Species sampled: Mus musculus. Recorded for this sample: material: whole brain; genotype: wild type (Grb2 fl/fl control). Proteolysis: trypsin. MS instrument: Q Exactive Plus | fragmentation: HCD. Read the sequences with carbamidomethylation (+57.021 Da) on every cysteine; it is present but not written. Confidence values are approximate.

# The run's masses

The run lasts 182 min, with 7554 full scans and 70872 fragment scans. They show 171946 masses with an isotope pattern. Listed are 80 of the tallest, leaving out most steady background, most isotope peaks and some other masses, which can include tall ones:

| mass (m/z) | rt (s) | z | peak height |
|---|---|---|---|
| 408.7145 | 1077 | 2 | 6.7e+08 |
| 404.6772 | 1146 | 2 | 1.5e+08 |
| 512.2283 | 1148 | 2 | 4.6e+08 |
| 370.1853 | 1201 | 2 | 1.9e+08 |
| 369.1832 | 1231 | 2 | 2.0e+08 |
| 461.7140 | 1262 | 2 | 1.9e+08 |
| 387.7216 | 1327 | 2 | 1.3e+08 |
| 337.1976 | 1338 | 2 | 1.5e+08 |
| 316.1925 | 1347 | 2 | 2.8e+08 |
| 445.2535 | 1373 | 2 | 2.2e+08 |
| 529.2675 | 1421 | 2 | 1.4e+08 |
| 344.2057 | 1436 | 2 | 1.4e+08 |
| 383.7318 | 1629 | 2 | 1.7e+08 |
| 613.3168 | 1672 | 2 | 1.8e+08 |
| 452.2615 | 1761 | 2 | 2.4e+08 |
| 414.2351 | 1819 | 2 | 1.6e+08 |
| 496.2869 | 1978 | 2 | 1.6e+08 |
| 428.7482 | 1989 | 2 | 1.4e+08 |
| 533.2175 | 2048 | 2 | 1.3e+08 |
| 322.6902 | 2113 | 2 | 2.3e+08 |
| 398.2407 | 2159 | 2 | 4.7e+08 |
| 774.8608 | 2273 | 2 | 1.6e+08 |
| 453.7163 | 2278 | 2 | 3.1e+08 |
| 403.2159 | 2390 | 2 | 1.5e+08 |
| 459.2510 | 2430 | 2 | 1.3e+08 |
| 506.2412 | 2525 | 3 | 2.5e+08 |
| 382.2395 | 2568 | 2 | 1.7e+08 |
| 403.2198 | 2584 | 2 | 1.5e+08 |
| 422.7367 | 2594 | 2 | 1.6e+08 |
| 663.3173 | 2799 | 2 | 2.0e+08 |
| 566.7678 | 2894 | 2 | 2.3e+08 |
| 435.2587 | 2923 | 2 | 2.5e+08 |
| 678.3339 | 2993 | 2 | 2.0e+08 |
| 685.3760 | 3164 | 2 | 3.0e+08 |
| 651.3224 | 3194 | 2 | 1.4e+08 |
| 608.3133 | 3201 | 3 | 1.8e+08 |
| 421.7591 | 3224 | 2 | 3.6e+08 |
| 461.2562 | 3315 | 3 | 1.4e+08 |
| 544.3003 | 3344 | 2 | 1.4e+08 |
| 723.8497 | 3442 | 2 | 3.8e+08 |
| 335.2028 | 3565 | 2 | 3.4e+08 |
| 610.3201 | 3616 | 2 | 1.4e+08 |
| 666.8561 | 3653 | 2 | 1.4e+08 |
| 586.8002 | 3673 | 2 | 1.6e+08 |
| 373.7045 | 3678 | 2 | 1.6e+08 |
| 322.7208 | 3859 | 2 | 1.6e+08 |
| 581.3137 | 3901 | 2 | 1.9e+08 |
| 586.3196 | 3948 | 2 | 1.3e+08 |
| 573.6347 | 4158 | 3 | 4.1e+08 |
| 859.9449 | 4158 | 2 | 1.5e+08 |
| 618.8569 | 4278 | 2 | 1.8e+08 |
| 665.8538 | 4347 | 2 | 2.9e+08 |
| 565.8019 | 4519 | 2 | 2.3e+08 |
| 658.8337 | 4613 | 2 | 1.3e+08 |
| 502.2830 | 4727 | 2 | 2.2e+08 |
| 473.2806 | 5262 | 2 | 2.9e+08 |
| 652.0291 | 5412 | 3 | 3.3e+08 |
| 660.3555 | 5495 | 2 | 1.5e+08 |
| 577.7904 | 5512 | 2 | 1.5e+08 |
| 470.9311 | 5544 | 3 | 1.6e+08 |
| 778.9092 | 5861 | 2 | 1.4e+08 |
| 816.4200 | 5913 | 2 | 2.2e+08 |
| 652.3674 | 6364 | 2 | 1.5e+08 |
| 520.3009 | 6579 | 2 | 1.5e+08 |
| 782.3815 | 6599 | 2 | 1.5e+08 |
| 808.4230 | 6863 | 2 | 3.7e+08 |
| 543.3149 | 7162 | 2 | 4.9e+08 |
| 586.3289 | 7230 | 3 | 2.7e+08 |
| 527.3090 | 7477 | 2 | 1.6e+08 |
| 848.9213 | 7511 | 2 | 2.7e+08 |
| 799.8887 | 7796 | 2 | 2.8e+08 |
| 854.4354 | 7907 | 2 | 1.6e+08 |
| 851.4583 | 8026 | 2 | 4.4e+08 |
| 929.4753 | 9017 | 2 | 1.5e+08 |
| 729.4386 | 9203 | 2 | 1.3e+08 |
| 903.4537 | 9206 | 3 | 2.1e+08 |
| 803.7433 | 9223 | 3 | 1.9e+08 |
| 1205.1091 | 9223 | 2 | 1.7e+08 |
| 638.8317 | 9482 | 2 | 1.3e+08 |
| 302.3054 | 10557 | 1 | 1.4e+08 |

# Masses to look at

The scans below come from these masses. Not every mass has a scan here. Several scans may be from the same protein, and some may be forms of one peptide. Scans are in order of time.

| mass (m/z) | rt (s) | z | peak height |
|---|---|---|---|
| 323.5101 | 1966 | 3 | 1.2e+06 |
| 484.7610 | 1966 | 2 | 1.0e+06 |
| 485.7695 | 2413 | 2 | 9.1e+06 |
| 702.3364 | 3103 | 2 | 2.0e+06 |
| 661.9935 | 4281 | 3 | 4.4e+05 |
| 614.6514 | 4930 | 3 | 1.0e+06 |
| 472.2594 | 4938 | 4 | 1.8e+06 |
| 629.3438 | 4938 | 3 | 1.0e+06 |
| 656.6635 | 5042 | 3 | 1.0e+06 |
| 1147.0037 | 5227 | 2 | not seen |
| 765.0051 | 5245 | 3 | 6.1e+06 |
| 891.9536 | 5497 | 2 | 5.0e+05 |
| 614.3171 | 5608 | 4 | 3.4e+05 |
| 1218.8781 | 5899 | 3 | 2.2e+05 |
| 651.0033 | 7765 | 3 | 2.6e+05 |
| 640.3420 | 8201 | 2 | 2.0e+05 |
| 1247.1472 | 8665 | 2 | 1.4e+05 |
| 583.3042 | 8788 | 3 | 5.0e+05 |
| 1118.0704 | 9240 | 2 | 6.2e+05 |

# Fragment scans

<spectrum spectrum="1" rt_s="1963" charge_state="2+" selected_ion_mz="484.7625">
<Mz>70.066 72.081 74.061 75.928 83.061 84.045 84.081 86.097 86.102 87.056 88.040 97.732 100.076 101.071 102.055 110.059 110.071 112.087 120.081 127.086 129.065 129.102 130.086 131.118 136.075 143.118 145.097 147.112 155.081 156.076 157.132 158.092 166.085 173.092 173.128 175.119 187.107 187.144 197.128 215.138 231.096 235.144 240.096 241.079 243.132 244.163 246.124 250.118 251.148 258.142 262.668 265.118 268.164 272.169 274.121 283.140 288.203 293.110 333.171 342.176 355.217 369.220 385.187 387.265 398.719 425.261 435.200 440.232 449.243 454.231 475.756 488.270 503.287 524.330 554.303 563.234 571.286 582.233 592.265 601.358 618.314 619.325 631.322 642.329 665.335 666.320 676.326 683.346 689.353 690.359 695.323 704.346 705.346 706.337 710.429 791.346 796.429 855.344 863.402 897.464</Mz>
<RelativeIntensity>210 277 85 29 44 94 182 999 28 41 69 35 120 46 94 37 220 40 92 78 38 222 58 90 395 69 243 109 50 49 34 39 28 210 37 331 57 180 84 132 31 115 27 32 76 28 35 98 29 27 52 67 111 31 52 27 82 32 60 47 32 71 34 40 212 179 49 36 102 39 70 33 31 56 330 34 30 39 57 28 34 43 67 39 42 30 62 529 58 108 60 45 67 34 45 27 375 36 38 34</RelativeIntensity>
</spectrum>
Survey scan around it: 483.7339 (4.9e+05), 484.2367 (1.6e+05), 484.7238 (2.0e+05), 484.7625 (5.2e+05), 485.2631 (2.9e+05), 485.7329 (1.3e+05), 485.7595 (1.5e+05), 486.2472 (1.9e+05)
Sequence: ATLEEHLR - 0.99
Fragment assignments: {"imm T": 74.061, "imm E-H2O": 84.045, "imm L/I": 86.097, "imm E": 102.055, "imm H": 110.071, "imm R-NH3": 112.087, "a2": 145.097, "b2-H2O": 155.081, "y1-NH3": 158.092, "b2": 173.092, "y1": 175.119, "internal TL-CO": 187.144, "internal TL-H2O": 197.128, "internal TL": 215.138, "internal LE": 243.132, "internal HL": 251.148, "b3-H2O": 268.164, "y2": 288.203, "y5-H2O²⁺": 333.171, "y5²⁺": 342.176, "y6²⁺": 398.719, "y3": 425.261, "y7-H2O²⁺": 440.232, "y7²⁺": 449.243, "precursor-H2O²⁺": 475.756, "y4": 554.303, "y5-H2O": 665.335, "y5-NH3": 666.320, "y5": 683.346, "y6": 796.429}

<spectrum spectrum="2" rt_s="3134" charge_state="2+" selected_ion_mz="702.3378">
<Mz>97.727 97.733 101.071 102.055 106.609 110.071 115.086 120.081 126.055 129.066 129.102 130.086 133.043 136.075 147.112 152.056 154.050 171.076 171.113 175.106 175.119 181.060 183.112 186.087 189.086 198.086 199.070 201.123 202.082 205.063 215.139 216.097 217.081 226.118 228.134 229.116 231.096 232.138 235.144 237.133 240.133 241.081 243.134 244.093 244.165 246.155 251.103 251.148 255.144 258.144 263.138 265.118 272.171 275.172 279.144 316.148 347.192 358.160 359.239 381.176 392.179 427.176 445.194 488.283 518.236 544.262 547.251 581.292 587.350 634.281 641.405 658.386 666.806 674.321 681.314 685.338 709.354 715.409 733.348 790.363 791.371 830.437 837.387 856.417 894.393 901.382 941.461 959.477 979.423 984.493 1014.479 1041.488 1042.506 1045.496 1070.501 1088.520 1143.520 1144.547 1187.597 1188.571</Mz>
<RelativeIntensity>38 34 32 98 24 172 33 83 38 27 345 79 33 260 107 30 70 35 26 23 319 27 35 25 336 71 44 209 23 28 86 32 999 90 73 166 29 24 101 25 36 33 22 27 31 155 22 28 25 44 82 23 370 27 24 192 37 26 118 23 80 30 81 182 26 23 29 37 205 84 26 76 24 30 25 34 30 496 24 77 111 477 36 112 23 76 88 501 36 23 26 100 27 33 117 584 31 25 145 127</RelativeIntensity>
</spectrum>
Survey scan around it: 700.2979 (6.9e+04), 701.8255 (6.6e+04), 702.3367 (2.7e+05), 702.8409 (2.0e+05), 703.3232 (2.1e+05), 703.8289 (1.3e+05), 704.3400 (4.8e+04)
Sequence: SEVEEN[Deamidated]GAVEIAR - 0.99
Fragment assignments: {"internal GA-CO": 101.071, "imm E": 102.055, "internal GA": 129.066, "internal AV": 171.113, "y1": 175.119, "a2": 189.086, "b2-H2O": 199.070, "internal EV-CO": 201.123, "internal EI-CO": 215.139, "b2": 217.081, "internal GAV": 228.134, "internal EV": 229.116, "internal EI": 243.134, "internal N[Deamidated]GA": 244.093, "y2": 246.155, "b3": 316.148, "internal EVE": 358.160, "y3": 359.239, "b4-H2O": 427.176, "b4": 445.194, "y4": 488.283, "y5": 587.350, "y6": 658.386, "y7": 715.409, "y8": 830.437, "y9-H2O": 941.461, "y9": 959.477, "y10-H2O": 1070.501, "y10": 1088.520, "y11": 1187.597}

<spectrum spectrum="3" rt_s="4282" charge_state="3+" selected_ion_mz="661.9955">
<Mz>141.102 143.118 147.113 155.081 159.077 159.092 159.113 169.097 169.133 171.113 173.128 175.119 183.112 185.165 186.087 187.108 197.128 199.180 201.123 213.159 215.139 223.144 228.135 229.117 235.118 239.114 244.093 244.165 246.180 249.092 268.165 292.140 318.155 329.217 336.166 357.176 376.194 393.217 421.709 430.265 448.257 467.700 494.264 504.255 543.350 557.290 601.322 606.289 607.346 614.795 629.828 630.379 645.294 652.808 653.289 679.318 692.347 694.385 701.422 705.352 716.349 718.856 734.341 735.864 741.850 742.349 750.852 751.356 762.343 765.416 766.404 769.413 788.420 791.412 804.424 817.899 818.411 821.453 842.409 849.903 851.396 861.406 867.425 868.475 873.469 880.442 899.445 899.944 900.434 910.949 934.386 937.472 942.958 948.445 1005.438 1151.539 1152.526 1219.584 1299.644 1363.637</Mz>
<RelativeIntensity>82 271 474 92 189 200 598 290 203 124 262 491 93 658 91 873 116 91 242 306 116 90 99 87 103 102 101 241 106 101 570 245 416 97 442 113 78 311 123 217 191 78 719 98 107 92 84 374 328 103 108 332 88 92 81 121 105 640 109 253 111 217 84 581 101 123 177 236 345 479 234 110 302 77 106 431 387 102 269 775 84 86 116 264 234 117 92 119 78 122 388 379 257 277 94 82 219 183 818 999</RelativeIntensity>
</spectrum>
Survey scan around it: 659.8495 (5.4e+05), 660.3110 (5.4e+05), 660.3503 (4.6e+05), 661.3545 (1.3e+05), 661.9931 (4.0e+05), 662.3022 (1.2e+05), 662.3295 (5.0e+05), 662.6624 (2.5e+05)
Sequence: VSVPTHPDDVGDASLTM[Oxidation]VK - 0.99
Fragment assignments: {"y1": 147.113, "a2": 159.113, "b2-H2O": 169.097, "b2": 187.108, "internal GDA": 244.093, "y2": 246.180, "b3-H2O": 268.165, "internal PTH-H2O": 318.155, "y3-CH4SO": 329.217, "internal PTH": 336.166, "y3-NH3": 376.194, "y3": 393.217, "y4-CH4SO": 430.265, "y4": 494.264, "y5-CH4SO": 543.350, "y5": 607.346, "y6-CH4SO": 630.379, "y6": 694.385, "y7-CH4SO": 701.422, "y14-CH4SO²⁺": 718.856, "y14-H2O²⁺": 741.850, "y14-NH3²⁺": 742.349, "y14²⁺": 750.852, "y14²⁺+i": 751.356, "y7": 765.416, "y16-CH4SO²⁺": 817.899, "y16²⁺": 849.903, "y9-CH4SO": 873.469, "y8": 880.442, "y17²⁺": 899.445, "y17²⁺+i": 899.944, "y18-CH4SO²⁺": 910.949, "y9": 937.472, "y18²⁺": 942.958, "b9": 948.445, "y13-CH4SO": 1299.644, "y13": 1363.637}

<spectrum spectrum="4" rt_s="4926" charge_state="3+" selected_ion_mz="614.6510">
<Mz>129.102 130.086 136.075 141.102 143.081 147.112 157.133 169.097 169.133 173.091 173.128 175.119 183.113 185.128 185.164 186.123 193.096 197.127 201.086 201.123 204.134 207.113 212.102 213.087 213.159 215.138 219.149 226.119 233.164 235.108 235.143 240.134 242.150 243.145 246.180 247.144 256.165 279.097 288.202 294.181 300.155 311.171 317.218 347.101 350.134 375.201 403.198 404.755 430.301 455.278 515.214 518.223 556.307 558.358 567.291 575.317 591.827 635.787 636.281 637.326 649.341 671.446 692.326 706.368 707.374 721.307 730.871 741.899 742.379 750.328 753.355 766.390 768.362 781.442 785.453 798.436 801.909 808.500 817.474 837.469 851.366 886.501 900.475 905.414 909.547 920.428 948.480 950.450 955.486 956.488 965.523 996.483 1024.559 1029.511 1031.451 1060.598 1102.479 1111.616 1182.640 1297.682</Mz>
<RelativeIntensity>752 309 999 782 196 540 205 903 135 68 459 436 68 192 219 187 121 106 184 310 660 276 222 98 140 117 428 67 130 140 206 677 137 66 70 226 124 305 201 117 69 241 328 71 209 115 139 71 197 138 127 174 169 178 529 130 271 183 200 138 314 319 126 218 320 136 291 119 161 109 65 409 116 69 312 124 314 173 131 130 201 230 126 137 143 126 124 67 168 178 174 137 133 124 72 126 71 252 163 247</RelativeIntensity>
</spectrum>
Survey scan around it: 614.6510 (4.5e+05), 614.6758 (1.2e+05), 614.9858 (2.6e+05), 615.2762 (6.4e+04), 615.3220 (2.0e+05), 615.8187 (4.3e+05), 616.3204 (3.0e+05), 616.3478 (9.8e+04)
Sequence: AAPAAYDASDTHLQILGK - 0.99
Fragment assignments: {"y1-H2O": 129.102, "y1-NH3": 130.086, "imm Y": 136.075, "b2": 143.081, "y1": 147.112, "y2-H2O": 186.123, "y2": 204.134, "b3": 240.134, "b4": 311.171, "y3": 317.218, "internal AYD": 350.134, "internal PAAY": 403.198, "y7²⁺": 404.755, "y4": 430.301, "y8²⁺": 455.278, "internal PAAYD": 518.223, "y10²⁺": 556.307, "y5": 558.358, "y16³⁺": 567.291, "y11²⁺": 591.827, "y12²⁺": 649.341, "y6": 671.446, "y13²⁺": 730.871, "y14²⁺": 766.390, "y15²⁺": 801.909, "y7": 808.500, "y8": 909.547, "y10": 1111.616, "y11": 1182.640, "y12": 1297.682}

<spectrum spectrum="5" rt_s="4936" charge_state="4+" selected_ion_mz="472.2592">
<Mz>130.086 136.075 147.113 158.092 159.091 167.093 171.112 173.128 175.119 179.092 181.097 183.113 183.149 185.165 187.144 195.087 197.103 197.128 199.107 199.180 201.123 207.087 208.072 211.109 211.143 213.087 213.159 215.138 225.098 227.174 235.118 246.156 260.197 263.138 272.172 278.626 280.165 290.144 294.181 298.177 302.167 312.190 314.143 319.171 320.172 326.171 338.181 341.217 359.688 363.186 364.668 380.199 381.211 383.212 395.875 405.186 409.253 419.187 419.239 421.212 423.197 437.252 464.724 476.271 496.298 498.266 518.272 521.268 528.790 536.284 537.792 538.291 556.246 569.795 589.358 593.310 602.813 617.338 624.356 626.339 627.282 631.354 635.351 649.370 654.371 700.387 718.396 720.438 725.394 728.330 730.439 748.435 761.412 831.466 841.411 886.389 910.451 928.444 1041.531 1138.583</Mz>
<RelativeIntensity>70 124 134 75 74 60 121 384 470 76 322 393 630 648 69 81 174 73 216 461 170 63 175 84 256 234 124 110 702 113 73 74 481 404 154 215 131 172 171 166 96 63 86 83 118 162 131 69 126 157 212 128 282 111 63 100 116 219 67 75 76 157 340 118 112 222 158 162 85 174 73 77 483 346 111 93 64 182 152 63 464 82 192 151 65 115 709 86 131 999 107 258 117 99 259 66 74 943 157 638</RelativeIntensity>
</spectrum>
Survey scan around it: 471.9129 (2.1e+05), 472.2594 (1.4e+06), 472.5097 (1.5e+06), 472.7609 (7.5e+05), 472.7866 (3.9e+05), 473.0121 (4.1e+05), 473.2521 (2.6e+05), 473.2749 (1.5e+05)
Sequence: VISHPTLPISITAHEDR - 0.99
Fragment assignments: {"y1-NH3": 158.092, "internal PT-CO": 171.112, "internal IS-CO": 173.128, "y1": 175.119, "internal PT-H2O": 181.097, "internal IS-H2O": 183.113, "internal LP-CO": 183.149, "a2": 185.165, "internal TL-CO": 187.144, "internal SH-CO": 197.103, "internal TL-H2O": 197.128, "internal PT": 199.107, "internal IS": 201.123, "internal SH-H2O": 207.087, "internal LP": 211.143, "b2": 213.159, "internal TL": 215.138, "internal SH": 225.098, "internal HP": 235.118, "y4²⁺": 278.626, "internal PIS-H2O": 280.165, "y2": 290.144, "internal PTL-H2O": 294.181, "internal PIS": 298.177, "internal PTL": 312.190, "y5²⁺": 314.143, "internal ISH-H2O": 320.172, "internal ISH": 338.181, "y6²⁺": 364.668, "y10³⁺": 380.199, "a4": 409.253, "y3": 419.187, "b4-H2O": 419.239, "y7²⁺": 421.212, "internal SHPT": 423.197, "b4": 437.252, "y8²⁺": 464.724, "y9²⁺": 521.268, "y4": 556.246, "y10²⁺": 569.795, "b6-H2O": 617.338, "y11²⁺": 626.339, "y5": 627.282, "b6": 635.351, "a7": 720.438, "y13²⁺": 725.394, "y6": 728.330, "b7": 748.435, "y7": 841.411, "y8": 928.444, "y9": 1041.531, "y10": 1138.583}
Probable co-eluting peptide: LIEILSEK, 2+, precursor 472.79. Ions: y1 147.113, b2 227.174, y3 363.186, y4 476.271, y5 589.358, y6 718.396

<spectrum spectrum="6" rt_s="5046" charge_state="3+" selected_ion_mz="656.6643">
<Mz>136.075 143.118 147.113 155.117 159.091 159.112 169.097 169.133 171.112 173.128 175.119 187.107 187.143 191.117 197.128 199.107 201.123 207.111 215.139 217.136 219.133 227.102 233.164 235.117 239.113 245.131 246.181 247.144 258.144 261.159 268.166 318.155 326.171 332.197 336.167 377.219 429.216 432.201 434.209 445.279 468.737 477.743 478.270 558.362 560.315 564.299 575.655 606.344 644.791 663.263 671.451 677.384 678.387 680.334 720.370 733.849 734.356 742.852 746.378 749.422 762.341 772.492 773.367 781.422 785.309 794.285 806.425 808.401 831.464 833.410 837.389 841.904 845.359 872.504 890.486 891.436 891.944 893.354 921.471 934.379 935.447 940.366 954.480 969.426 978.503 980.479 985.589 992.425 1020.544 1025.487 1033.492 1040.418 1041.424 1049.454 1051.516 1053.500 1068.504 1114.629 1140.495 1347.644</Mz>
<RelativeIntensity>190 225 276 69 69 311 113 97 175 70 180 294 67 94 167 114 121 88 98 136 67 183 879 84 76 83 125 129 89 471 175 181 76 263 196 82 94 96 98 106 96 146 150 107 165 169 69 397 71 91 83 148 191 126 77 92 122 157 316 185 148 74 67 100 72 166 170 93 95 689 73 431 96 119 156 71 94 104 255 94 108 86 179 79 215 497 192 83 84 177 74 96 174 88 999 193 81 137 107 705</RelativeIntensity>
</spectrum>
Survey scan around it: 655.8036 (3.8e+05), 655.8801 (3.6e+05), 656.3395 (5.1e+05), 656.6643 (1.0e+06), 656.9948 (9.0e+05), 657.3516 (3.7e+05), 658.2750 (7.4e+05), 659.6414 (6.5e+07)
Compared with scan 3, the neutral mass is about 15.99 Da lighter. The peaks in common include scan 3's b2, y1 and y2. Moved by the same mass: scan 3's y3 to 377.219, y4 to 478.270, y6 to 678.387, y7 to 749.422, y9 to 921.471.
Sequence: VSVPTHPDDVGDASLTMVK - 0.99
Fragment assignments: {"y1": 147.113, "a2": 159.112, "b2-H2O": 169.097, "b2": 187.107, "y2": 246.181, "b3-H2O": 268.166, "internal PTH-H2O": 318.155, "internal PTH": 336.167, "y3": 377.219, "y4": 478.270, "y6": 678.387, "y14-H2O²⁺": 733.849, "y14-H2O²⁺+i": 734.356, "y14²⁺": 742.852, "y7": 749.422, "b8": 833.410, "y16²⁺": 841.904, "y17²⁺": 891.436, "y17²⁺+i": 891.944, "y9": 921.471, "y10": 1020.544, "y13": 1347.644}

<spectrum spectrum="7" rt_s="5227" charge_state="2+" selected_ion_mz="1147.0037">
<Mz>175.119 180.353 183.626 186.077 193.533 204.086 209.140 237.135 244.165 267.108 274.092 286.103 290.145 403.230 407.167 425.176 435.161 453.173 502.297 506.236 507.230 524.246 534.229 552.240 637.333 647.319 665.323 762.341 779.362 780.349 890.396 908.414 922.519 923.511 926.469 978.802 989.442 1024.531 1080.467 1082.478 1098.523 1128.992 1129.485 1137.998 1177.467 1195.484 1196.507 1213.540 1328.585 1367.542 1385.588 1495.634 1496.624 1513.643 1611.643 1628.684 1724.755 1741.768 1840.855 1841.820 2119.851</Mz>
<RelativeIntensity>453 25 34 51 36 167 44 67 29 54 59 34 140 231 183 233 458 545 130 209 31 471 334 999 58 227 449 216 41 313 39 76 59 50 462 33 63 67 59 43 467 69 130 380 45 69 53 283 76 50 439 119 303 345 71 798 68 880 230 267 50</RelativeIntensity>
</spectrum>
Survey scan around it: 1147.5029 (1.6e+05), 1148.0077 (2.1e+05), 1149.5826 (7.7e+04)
Sequence: EGEHVIDQGDDGDNFYVIDR - 0.99
Fragment assignments: {"y1": 175.119, "internal HV-CO": 209.140, "internal HV": 237.135, "internal EH": 267.108, "y2": 290.145, "y3": 403.230, "a4": 425.176, "b4-H2O": 435.161, "b4": 453.173, "y4": 502.297, "a5": 524.246, "b5-H2O": 534.229, "b5": 552.240, "a6": 637.333, "b6-H2O": 647.319, "b6": 665.323, "b7-H2O": 762.341, "b7": 780.349, "b8-H2O": 890.396, "b8": 908.414, "y7": 926.469, "y17²⁺": 989.442, "b10": 1080.467, "y19²⁺": 1082.478, "y9": 1098.523, "precursor-H2O²⁺": 1137.998, "b11-H2O": 1177.467, "b11": 1195.484, "y10-NH3": 1196.507, "y10": 1213.540, "y11": 1328.585, "b13": 1367.542, "y12": 1385.588, "y13-H2O": 1495.634, "y13-NH3": 1496.624, "y13": 1513.643, "b15-NH3": 1611.643, "y14": 1628.684, "y15-NH3": 1724.755, "y15": 1741.768, "y16": 1840.855}

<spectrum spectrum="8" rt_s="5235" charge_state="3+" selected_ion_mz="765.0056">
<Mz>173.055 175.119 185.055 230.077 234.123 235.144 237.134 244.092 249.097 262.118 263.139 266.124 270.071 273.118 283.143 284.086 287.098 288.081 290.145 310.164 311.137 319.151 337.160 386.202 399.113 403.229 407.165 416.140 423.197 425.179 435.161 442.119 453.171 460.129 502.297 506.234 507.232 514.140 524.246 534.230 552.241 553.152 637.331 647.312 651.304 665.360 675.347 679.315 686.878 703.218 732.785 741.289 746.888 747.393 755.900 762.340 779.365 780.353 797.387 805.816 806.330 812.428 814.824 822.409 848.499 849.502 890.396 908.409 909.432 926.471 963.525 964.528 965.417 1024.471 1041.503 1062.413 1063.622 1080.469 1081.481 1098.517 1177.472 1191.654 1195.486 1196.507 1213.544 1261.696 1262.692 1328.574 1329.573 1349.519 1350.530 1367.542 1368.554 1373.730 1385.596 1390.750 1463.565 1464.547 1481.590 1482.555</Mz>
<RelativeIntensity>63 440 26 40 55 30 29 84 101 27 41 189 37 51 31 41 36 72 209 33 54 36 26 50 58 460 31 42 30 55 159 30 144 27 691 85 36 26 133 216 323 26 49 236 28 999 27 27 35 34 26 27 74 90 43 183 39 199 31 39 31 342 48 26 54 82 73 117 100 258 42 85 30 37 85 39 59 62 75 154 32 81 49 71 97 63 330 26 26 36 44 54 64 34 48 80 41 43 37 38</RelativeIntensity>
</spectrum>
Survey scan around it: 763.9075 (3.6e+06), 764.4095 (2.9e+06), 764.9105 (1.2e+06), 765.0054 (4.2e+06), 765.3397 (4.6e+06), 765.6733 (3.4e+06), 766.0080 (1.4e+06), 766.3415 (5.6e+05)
Same neutral mass as scan 7, in a different charge state and at about the same time. The peaks in common include that scan's y2, y3, y4, y7, y9, y10, y11 and y12.
Sequence: EGEHVIDQGDDGDNFYVIDR - 0.99
Fragment assignments: {"internal GD": 173.055, "y1": 175.119, "internal DN": 230.077, "internal NF-CO": 234.123, "internal YV-CO": 235.144, "internal HV": 237.134, "internal DQ": 244.092, "internal NF": 262.118, "internal YV": 263.139, "y2-NH3": 273.118, "internal FY-CO": 283.143, "internal GDN": 287.098, "internal GDD": 288.081, "y2": 290.145, "internal FY": 311.137, "y3-NH3": 386.202, "y3": 403.229, "internal DQGD": 416.140, "internal GEHV": 423.197, "a4": 425.179, "b4-H2O": 435.161, "b4": 453.171, "y4": 502.297, "a5": 524.246, "b5-H2O": 534.230, "b5": 552.241, "b6-H2O": 647.312, "y5": 665.360, "b14²⁺": 741.289, "b7-H2O": 762.340, "b7": 780.353, "b15-H2O²⁺": 805.816, "y14-NH3²⁺": 806.330, "y6": 812.428, "b15²⁺": 814.824, "b8-H2O": 890.396, "b8": 908.409, "y7": 926.471, "y8-NH3": 1024.471, "y8": 1041.503, "y9": 1098.517, "b11-H2O": 1177.472, "b11": 1195.486, "y10": 1213.544, "y11": 1328.574, "y11+i": 1329.573, "b13-H2O": 1349.519, "b13-H2O+i": 1350.530, "b13": 1367.542, "b13+i": 1368.554, "y12": 1385.596, "b14-H2O": 1463.565, "b14-NH3": 1464.547}

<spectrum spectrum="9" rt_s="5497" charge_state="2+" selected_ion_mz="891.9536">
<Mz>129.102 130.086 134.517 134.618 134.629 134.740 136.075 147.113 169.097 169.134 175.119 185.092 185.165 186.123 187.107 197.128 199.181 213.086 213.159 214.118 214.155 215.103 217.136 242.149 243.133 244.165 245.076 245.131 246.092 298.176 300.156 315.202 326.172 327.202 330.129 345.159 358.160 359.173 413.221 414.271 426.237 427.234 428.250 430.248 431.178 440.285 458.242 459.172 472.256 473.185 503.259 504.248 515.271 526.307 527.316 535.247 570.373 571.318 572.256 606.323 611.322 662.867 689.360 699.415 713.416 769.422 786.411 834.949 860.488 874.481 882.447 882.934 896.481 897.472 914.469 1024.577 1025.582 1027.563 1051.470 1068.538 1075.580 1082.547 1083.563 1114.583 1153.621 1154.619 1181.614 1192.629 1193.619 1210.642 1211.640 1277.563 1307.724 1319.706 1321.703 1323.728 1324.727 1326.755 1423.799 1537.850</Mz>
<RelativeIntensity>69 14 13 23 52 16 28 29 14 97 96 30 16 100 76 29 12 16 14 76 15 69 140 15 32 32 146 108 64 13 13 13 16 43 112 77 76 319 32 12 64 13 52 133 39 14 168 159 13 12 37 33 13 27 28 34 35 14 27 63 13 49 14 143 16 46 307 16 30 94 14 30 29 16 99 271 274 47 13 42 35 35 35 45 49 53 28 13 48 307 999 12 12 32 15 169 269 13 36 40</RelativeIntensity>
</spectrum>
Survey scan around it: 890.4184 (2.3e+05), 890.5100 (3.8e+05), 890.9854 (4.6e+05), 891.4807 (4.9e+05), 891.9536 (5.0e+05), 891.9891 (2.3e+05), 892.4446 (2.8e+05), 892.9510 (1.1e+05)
Sequence: DVDELPSLQPSVGSPSR - 0.90
Fragment assignments: {"y1": 175.119, "a2": 187.107, "b2": 215.103, "internal LPS": 298.176, "b3": 330.129, "internal DEL": 358.160, "internal PSLQ": 426.237, "a4": 431.178, "b4": 459.172, "y5": 503.259, "b5": 572.256, "y12²⁺": 606.323, "y13²⁺": 662.867, "y7": 689.360, "y8": 786.411, "precursor-H2O²⁺": 882.934, "y9": 914.469, "y10": 1027.563, "y11": 1114.583, "y12-H2O": 1193.619, "y12": 1211.640, "y13": 1324.727}

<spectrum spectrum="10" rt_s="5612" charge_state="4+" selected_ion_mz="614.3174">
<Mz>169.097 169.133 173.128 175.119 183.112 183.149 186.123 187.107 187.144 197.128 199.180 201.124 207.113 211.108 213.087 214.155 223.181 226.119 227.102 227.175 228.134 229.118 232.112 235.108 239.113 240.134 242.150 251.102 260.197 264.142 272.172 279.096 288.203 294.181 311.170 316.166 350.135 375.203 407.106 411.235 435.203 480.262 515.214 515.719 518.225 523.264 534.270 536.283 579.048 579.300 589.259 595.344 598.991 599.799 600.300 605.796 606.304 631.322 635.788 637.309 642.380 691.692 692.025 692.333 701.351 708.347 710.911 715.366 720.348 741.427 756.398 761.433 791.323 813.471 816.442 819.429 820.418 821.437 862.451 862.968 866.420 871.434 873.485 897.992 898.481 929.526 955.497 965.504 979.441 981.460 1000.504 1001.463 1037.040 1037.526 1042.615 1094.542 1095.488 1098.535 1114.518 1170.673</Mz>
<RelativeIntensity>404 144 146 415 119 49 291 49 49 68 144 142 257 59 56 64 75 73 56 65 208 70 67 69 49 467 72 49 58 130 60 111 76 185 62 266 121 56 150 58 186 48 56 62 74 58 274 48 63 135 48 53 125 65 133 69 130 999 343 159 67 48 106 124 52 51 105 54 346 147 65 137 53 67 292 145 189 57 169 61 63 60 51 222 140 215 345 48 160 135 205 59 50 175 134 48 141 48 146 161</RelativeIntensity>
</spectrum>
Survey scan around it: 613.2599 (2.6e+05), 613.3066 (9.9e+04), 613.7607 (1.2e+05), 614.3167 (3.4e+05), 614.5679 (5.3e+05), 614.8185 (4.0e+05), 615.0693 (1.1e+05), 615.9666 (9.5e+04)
Relative to scan 4, the neutral mass is about 612.31 Da heavier. The peaks in common include scan 4's b3 and b4. Shifted by that mass, divided by the ion's charge: scan 4's y2 to 816.442 (y7 here), y3 to 929.526 (y8 here), y4 to 1042.615 (y9 here), y5 to 1170.673 (y10 here), y7²⁺ to 710.911 (y12²⁺ here).
Sequence: AAPAAYDASDTHLQILGKPVMER - 0.98
Fragment assignments: {"y1": 175.119, "b3": 240.134, "b4": 311.170, "y5²⁺": 316.166, "internal AYD": 350.135, "y3": 435.203, "internal PAAYD": 518.225, "y4": 534.270, "internal PAAYDA": 589.259, "y16³⁺": 598.991, "y5": 631.322, "y11²⁺": 642.380, "y18³⁺": 691.692, "y18³⁺+i": 692.025, "y12²⁺": 710.911, "y19³⁺": 715.366, "y13²⁺": 761.433, "y7": 816.442, "y15²⁺": 862.451, "y16²⁺": 897.992, "y8": 929.526, "y17²⁺": 955.497, "y18²⁺": 1037.040, "y9": 1042.615, "y10": 1170.673}

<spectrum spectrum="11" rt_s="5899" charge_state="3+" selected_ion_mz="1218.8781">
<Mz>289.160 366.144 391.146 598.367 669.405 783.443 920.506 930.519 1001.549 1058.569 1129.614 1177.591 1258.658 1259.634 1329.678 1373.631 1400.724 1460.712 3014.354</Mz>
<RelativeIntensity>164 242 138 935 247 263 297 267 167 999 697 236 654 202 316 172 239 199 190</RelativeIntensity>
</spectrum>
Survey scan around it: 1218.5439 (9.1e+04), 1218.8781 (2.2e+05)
Sequence: GVNFAEEPM[Oxidation]RSDSENGEEEEAAEAGAFNAPVINR via the M+2 peak - 0.80 / GVNFAEEPM[Oxidation]RSDSEN[Deamidated]GEEEEAAEAGAFNAPVINR via the M+1 peak - 0.05
The extra dalton could be deamidation or an isotope peak.
Fragment assignments, assuming the first: {"y2": 289.160, "y5": 598.367, "y6": 669.405, "y7": 783.443, "y8": 930.519, "y9": 1001.549, "y10": 1058.569, "y11": 1129.614, "y12": 1258.658, "y13": 1329.678, "y14": 1400.724}

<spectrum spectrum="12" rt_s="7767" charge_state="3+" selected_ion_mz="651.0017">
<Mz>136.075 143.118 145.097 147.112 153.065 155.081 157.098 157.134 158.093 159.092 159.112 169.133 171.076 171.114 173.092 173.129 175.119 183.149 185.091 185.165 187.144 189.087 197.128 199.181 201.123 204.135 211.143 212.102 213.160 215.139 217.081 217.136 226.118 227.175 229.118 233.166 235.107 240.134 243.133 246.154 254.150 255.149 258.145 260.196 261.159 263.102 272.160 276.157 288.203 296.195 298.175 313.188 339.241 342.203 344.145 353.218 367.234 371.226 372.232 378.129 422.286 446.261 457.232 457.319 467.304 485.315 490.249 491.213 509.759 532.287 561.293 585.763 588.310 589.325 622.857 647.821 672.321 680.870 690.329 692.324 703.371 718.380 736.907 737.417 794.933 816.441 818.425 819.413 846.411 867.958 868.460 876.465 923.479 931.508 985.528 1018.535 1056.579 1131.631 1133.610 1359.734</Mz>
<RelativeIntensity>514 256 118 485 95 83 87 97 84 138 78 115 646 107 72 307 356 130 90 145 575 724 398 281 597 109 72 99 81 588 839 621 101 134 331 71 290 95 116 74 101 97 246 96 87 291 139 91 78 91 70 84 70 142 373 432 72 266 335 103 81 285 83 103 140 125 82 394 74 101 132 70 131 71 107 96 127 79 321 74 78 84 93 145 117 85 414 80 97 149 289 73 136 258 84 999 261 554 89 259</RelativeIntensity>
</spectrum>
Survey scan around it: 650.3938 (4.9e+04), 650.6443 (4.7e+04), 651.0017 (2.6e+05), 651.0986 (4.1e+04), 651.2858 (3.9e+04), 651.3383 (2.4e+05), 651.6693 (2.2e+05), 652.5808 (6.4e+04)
Sequence: TDFDLDIISLKEDGLEK - 0.99
Fragment assignments: {"y1": 147.112, "a2": 189.087, "b2": 217.081, "y2-H2O": 258.145, "y2": 276.157, "internal LDI": 342.203, "internal DLD": 344.145, "y3-H2O": 371.226, "internal DFD": 378.129, "y4": 446.261, "internal DLDI": 457.232, "internal DFDL": 491.213, "y5": 561.293, "y11²⁺": 622.857, "y6-H2O": 672.321, "y6": 690.329, "y13²⁺": 736.907, "y7": 818.425, "y15²⁺": 867.958, "y15²⁺+i": 868.460, "y8": 931.508, "y9": 1018.535, "y10": 1131.631, "y12": 1359.734}

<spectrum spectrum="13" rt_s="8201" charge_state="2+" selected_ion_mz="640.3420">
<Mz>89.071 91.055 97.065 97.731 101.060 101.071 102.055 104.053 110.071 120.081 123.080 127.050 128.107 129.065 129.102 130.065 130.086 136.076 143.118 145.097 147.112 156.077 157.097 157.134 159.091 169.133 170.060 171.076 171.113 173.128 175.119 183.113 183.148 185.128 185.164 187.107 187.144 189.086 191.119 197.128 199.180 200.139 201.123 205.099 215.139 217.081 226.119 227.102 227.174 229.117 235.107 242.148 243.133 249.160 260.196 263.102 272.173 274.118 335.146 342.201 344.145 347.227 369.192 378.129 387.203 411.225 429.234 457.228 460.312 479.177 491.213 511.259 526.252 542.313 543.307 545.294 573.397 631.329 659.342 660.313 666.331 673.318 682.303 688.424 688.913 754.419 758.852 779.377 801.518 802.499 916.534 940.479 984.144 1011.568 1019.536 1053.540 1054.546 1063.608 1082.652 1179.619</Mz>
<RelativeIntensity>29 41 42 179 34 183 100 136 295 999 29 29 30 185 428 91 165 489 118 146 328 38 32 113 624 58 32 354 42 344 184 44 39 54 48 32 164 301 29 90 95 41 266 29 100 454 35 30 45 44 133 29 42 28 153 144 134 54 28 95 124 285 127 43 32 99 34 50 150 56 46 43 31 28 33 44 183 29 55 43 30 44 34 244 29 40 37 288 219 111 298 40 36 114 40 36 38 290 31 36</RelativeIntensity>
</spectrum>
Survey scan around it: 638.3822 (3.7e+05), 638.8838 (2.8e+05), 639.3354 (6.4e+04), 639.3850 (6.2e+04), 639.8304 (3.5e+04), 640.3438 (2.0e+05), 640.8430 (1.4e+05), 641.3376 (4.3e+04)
Compared with scan 12, this peptide measures about 671.31 Da lighter. Shared peaks include that scan's b2 and y1. Shifted by that mass: scan 12's y8 to 260.196 (y2 here), y9 to 347.227 (y3 here), y10 to 460.312 (y4 here), y12 to 688.424 (y6 here).
Sequence: TDFDLDIISLK - 0.99
Fragment assignments: {"imm F": 120.081, "y1-H2O": 129.102, "y1-NH3": 130.086, "y1": 147.112, "a2": 189.086, "b2": 217.081, "y2": 260.196, "internal LDI": 342.201, "internal DLD": 344.145, "y3": 347.227, "internal DFD": 378.129, "internal DIIS": 429.234, "internal DLDI": 457.228, "y4": 460.312, "b4": 479.177, "internal DFDL": 491.213, "y5": 573.397, "y6": 688.424, "y8": 916.534, "y9": 1063.608}

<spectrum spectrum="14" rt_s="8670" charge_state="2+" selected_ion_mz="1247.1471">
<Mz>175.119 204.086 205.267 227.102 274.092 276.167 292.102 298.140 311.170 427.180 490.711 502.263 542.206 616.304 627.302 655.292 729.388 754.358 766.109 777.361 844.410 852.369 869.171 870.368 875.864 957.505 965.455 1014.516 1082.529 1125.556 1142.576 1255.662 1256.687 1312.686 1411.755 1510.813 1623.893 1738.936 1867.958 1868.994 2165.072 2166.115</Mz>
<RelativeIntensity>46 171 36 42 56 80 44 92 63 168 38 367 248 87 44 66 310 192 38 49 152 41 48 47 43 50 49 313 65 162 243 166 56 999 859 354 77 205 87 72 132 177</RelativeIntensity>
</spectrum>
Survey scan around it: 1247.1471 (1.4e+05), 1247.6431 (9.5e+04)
Sequence: LSQPAEEDLVVGLQGLDLNPETR - 0.99
Fragment assignments: {"y1": 175.119, "internal PE": 227.102, "y2": 276.167, "internal PAE": 298.140, "b3-H2O": 311.170, "internal PAEE": 427.180, "y4": 502.263, "internal PAEED": 542.206, "y5": 616.304, "internal PAEEDL": 655.292, "y6": 729.388, "y7": 844.410, "b8-H2O": 852.369, "b8": 870.368, "y8": 957.505, "b9-H2O": 965.455, "y9": 1014.516, "b10": 1082.529, "y10-NH3": 1125.556, "y10": 1142.576, "y11": 1255.662, "y12": 1312.686, "y13": 1411.755, "y14": 1510.813, "y15": 1623.893, "y16": 1738.936, "y17": 1867.958, "y20": 2165.072}

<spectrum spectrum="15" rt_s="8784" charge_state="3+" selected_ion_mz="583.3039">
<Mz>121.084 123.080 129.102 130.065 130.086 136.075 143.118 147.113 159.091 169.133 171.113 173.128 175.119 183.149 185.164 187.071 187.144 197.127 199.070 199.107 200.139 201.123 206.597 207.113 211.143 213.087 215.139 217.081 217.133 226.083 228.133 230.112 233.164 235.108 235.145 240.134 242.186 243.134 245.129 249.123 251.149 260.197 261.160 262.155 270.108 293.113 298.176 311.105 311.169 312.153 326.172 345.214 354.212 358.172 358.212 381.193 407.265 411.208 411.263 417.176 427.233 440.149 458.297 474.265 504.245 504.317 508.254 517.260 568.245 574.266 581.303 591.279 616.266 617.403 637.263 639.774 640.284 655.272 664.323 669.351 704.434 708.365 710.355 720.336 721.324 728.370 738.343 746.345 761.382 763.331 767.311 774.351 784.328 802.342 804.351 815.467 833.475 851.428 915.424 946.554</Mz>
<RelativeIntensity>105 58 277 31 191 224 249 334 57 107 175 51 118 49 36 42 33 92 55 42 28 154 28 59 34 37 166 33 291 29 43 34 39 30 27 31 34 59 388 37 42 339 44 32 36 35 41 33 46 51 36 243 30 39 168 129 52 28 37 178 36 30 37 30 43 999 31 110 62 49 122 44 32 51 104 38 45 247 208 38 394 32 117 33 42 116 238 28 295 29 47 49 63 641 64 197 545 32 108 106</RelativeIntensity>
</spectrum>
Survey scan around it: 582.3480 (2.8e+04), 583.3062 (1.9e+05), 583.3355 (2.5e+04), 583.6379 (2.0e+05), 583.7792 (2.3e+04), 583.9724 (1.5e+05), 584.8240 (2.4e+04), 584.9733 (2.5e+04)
Sequence: KM[Oxidation]YESFIESLPFLK - 0.99
Fragment assignments: {"y1-H2O": 129.102, "y1-NH3": 130.086, "imm Y": 136.075, "y1": 147.113, "internal SL-CO": 173.128, "internal LP-CO": 183.149, "internal ES-H2O": 199.070, "internal SL": 201.123, "internal SF-CO": 207.113, "internal LP": 211.143, "internal IE-CO": 215.139, "internal ES": 217.081, "internal PF-CO": 217.133, "internal FI-CO": 233.164, "internal SF": 235.108, "y2-H2O": 242.186, "internal IE": 243.134, "internal PF": 245.129, "y2": 260.197, "internal FI": 261.160, "internal YE": 293.113, "internal SLP": 298.176, "internal M[Oxidation]Y": 311.105, "internal LPF": 358.212, "y3": 407.265, "a3": 411.208, "internal M[Oxidation]YE": 440.149, "b4-CH4SO": 504.245, "y4": 504.317, "b4": 568.245, "b5-CH4SO": 591.279, "y5": 617.403, "b5-H2O": 637.263, "b5": 655.272, "y6": 704.434, "y12-NH3²⁺": 728.370, "b6-CH4SO": 738.343, "a6": 774.351, "b6-H2O": 784.328, "b6": 802.342, "y7-H2O": 815.467, "y7": 833.475, "b7-CH4SO": 851.428, "b7": 915.424, "y8": 946.554}

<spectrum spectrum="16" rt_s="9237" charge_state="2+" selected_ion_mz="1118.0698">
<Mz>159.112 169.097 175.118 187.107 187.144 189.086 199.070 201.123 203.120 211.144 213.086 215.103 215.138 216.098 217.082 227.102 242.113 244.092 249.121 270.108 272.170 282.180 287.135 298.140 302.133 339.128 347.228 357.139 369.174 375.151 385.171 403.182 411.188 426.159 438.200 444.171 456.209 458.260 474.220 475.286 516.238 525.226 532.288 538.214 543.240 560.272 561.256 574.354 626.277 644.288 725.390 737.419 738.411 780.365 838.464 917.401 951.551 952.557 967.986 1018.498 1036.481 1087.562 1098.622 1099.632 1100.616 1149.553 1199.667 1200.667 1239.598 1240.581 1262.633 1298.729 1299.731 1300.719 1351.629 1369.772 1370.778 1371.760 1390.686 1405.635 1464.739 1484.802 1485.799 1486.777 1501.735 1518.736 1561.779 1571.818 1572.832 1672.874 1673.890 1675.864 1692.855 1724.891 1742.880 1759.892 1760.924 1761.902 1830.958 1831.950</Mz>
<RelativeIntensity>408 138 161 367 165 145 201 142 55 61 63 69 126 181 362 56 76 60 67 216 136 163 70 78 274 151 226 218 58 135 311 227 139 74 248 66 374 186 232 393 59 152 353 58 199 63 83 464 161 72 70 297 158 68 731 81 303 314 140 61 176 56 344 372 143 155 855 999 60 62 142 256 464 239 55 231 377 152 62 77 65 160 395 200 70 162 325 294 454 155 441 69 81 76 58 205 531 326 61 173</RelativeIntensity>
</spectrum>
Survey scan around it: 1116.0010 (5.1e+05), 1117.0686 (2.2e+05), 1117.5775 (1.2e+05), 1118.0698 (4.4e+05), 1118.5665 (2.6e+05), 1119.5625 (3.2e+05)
Sequence: TLEPLYQQLLSFEESPQGR - 0.90
Fragment assignments: {"y1": 175.118, "a2": 187.144, "b2": 215.138, "y9": 1036.481, "y10": 1149.553, "b10": 1199.667, "b10+i": 1200.667, "y11": 1262.633, "y12": 1390.686, "y13-NH3": 1501.735, "y13": 1518.736}

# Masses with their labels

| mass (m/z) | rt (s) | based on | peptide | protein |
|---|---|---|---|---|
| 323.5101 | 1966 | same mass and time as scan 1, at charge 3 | ATLEEHLR | Cep170 |
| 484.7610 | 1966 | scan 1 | ATLEEHLR | Cep170 |
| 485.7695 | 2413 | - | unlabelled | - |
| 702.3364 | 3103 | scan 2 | SEVEEN[Deamidated]GAVEIAR | Prkar2b |
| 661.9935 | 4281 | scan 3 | VSVPTHPDDVGDASLTM[Oxidation]VK | Vcan |
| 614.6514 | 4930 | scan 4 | AAPAAYDASDTHLQILGK | Gamt |
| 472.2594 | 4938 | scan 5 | VISHPTLPISITAHEDR | Strn |
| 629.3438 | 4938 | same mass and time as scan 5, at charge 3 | VISHPTLPISITAHEDR | Strn |
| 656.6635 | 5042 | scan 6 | VSVPTHPDDVGDASLTMVK | Vcan |
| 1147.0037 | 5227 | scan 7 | EGEHVIDQGDDGDNFYVIDR | Prkar2b |
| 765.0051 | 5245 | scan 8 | EGEHVIDQGDDGDNFYVIDR | Prkar2b |
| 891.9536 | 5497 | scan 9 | DVDELPSLQPSVGSPSR | Strn |
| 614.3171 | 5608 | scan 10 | AAPAAYDASDTHLQILGKPVMER | Gamt |
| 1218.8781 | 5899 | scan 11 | GVNFAEEPM[Oxidation]RSDSENGEEEEAAEAGAFNAPVINR via the M+2 peak (uncertain) | Prkar2b |
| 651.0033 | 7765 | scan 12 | TDFDLDIISLKEDGLEK | Grik3 |
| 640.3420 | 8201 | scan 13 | TDFDLDIISLK | Grik3 |
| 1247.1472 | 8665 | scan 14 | LSQPAEEDLVVGLQGLDLNPETR | Hdac6 |
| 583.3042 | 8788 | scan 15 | KM[Oxidation]YESFIESLPFLK | Prkar2b |
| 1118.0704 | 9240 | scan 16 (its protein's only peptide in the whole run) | TLEPLYQQLLSFEESPQGR | Rims2 (rests on one peptide) |

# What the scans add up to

- Scans 2, 7, 8, 11 and 15: 4 peptides of cAMP-dependent protein kinase type II-beta regulatory subunit (Prkar2b, P31324). These scans cover residues 73-106, 175-194, 263-276 and 329-341 of its 416 residues.
- Scans 4 and 10: 2 peptides of Guanidinoacetate N-methyltransferase (Gamt, O35969). These scans cover residues 22-44 of its 236 residues.
- Scans 5 and 9: 2 peptides of Striatin (Strn, O55106). These scans cover residues 363-379 and 670-686 of its 780 residues.
- Scans 12 and 13: 2 peptides of Glutamate receptor ionotropic, kainate 3 (Grik3, B1AS29). These scans cover residues 388-404 of its 919 residues.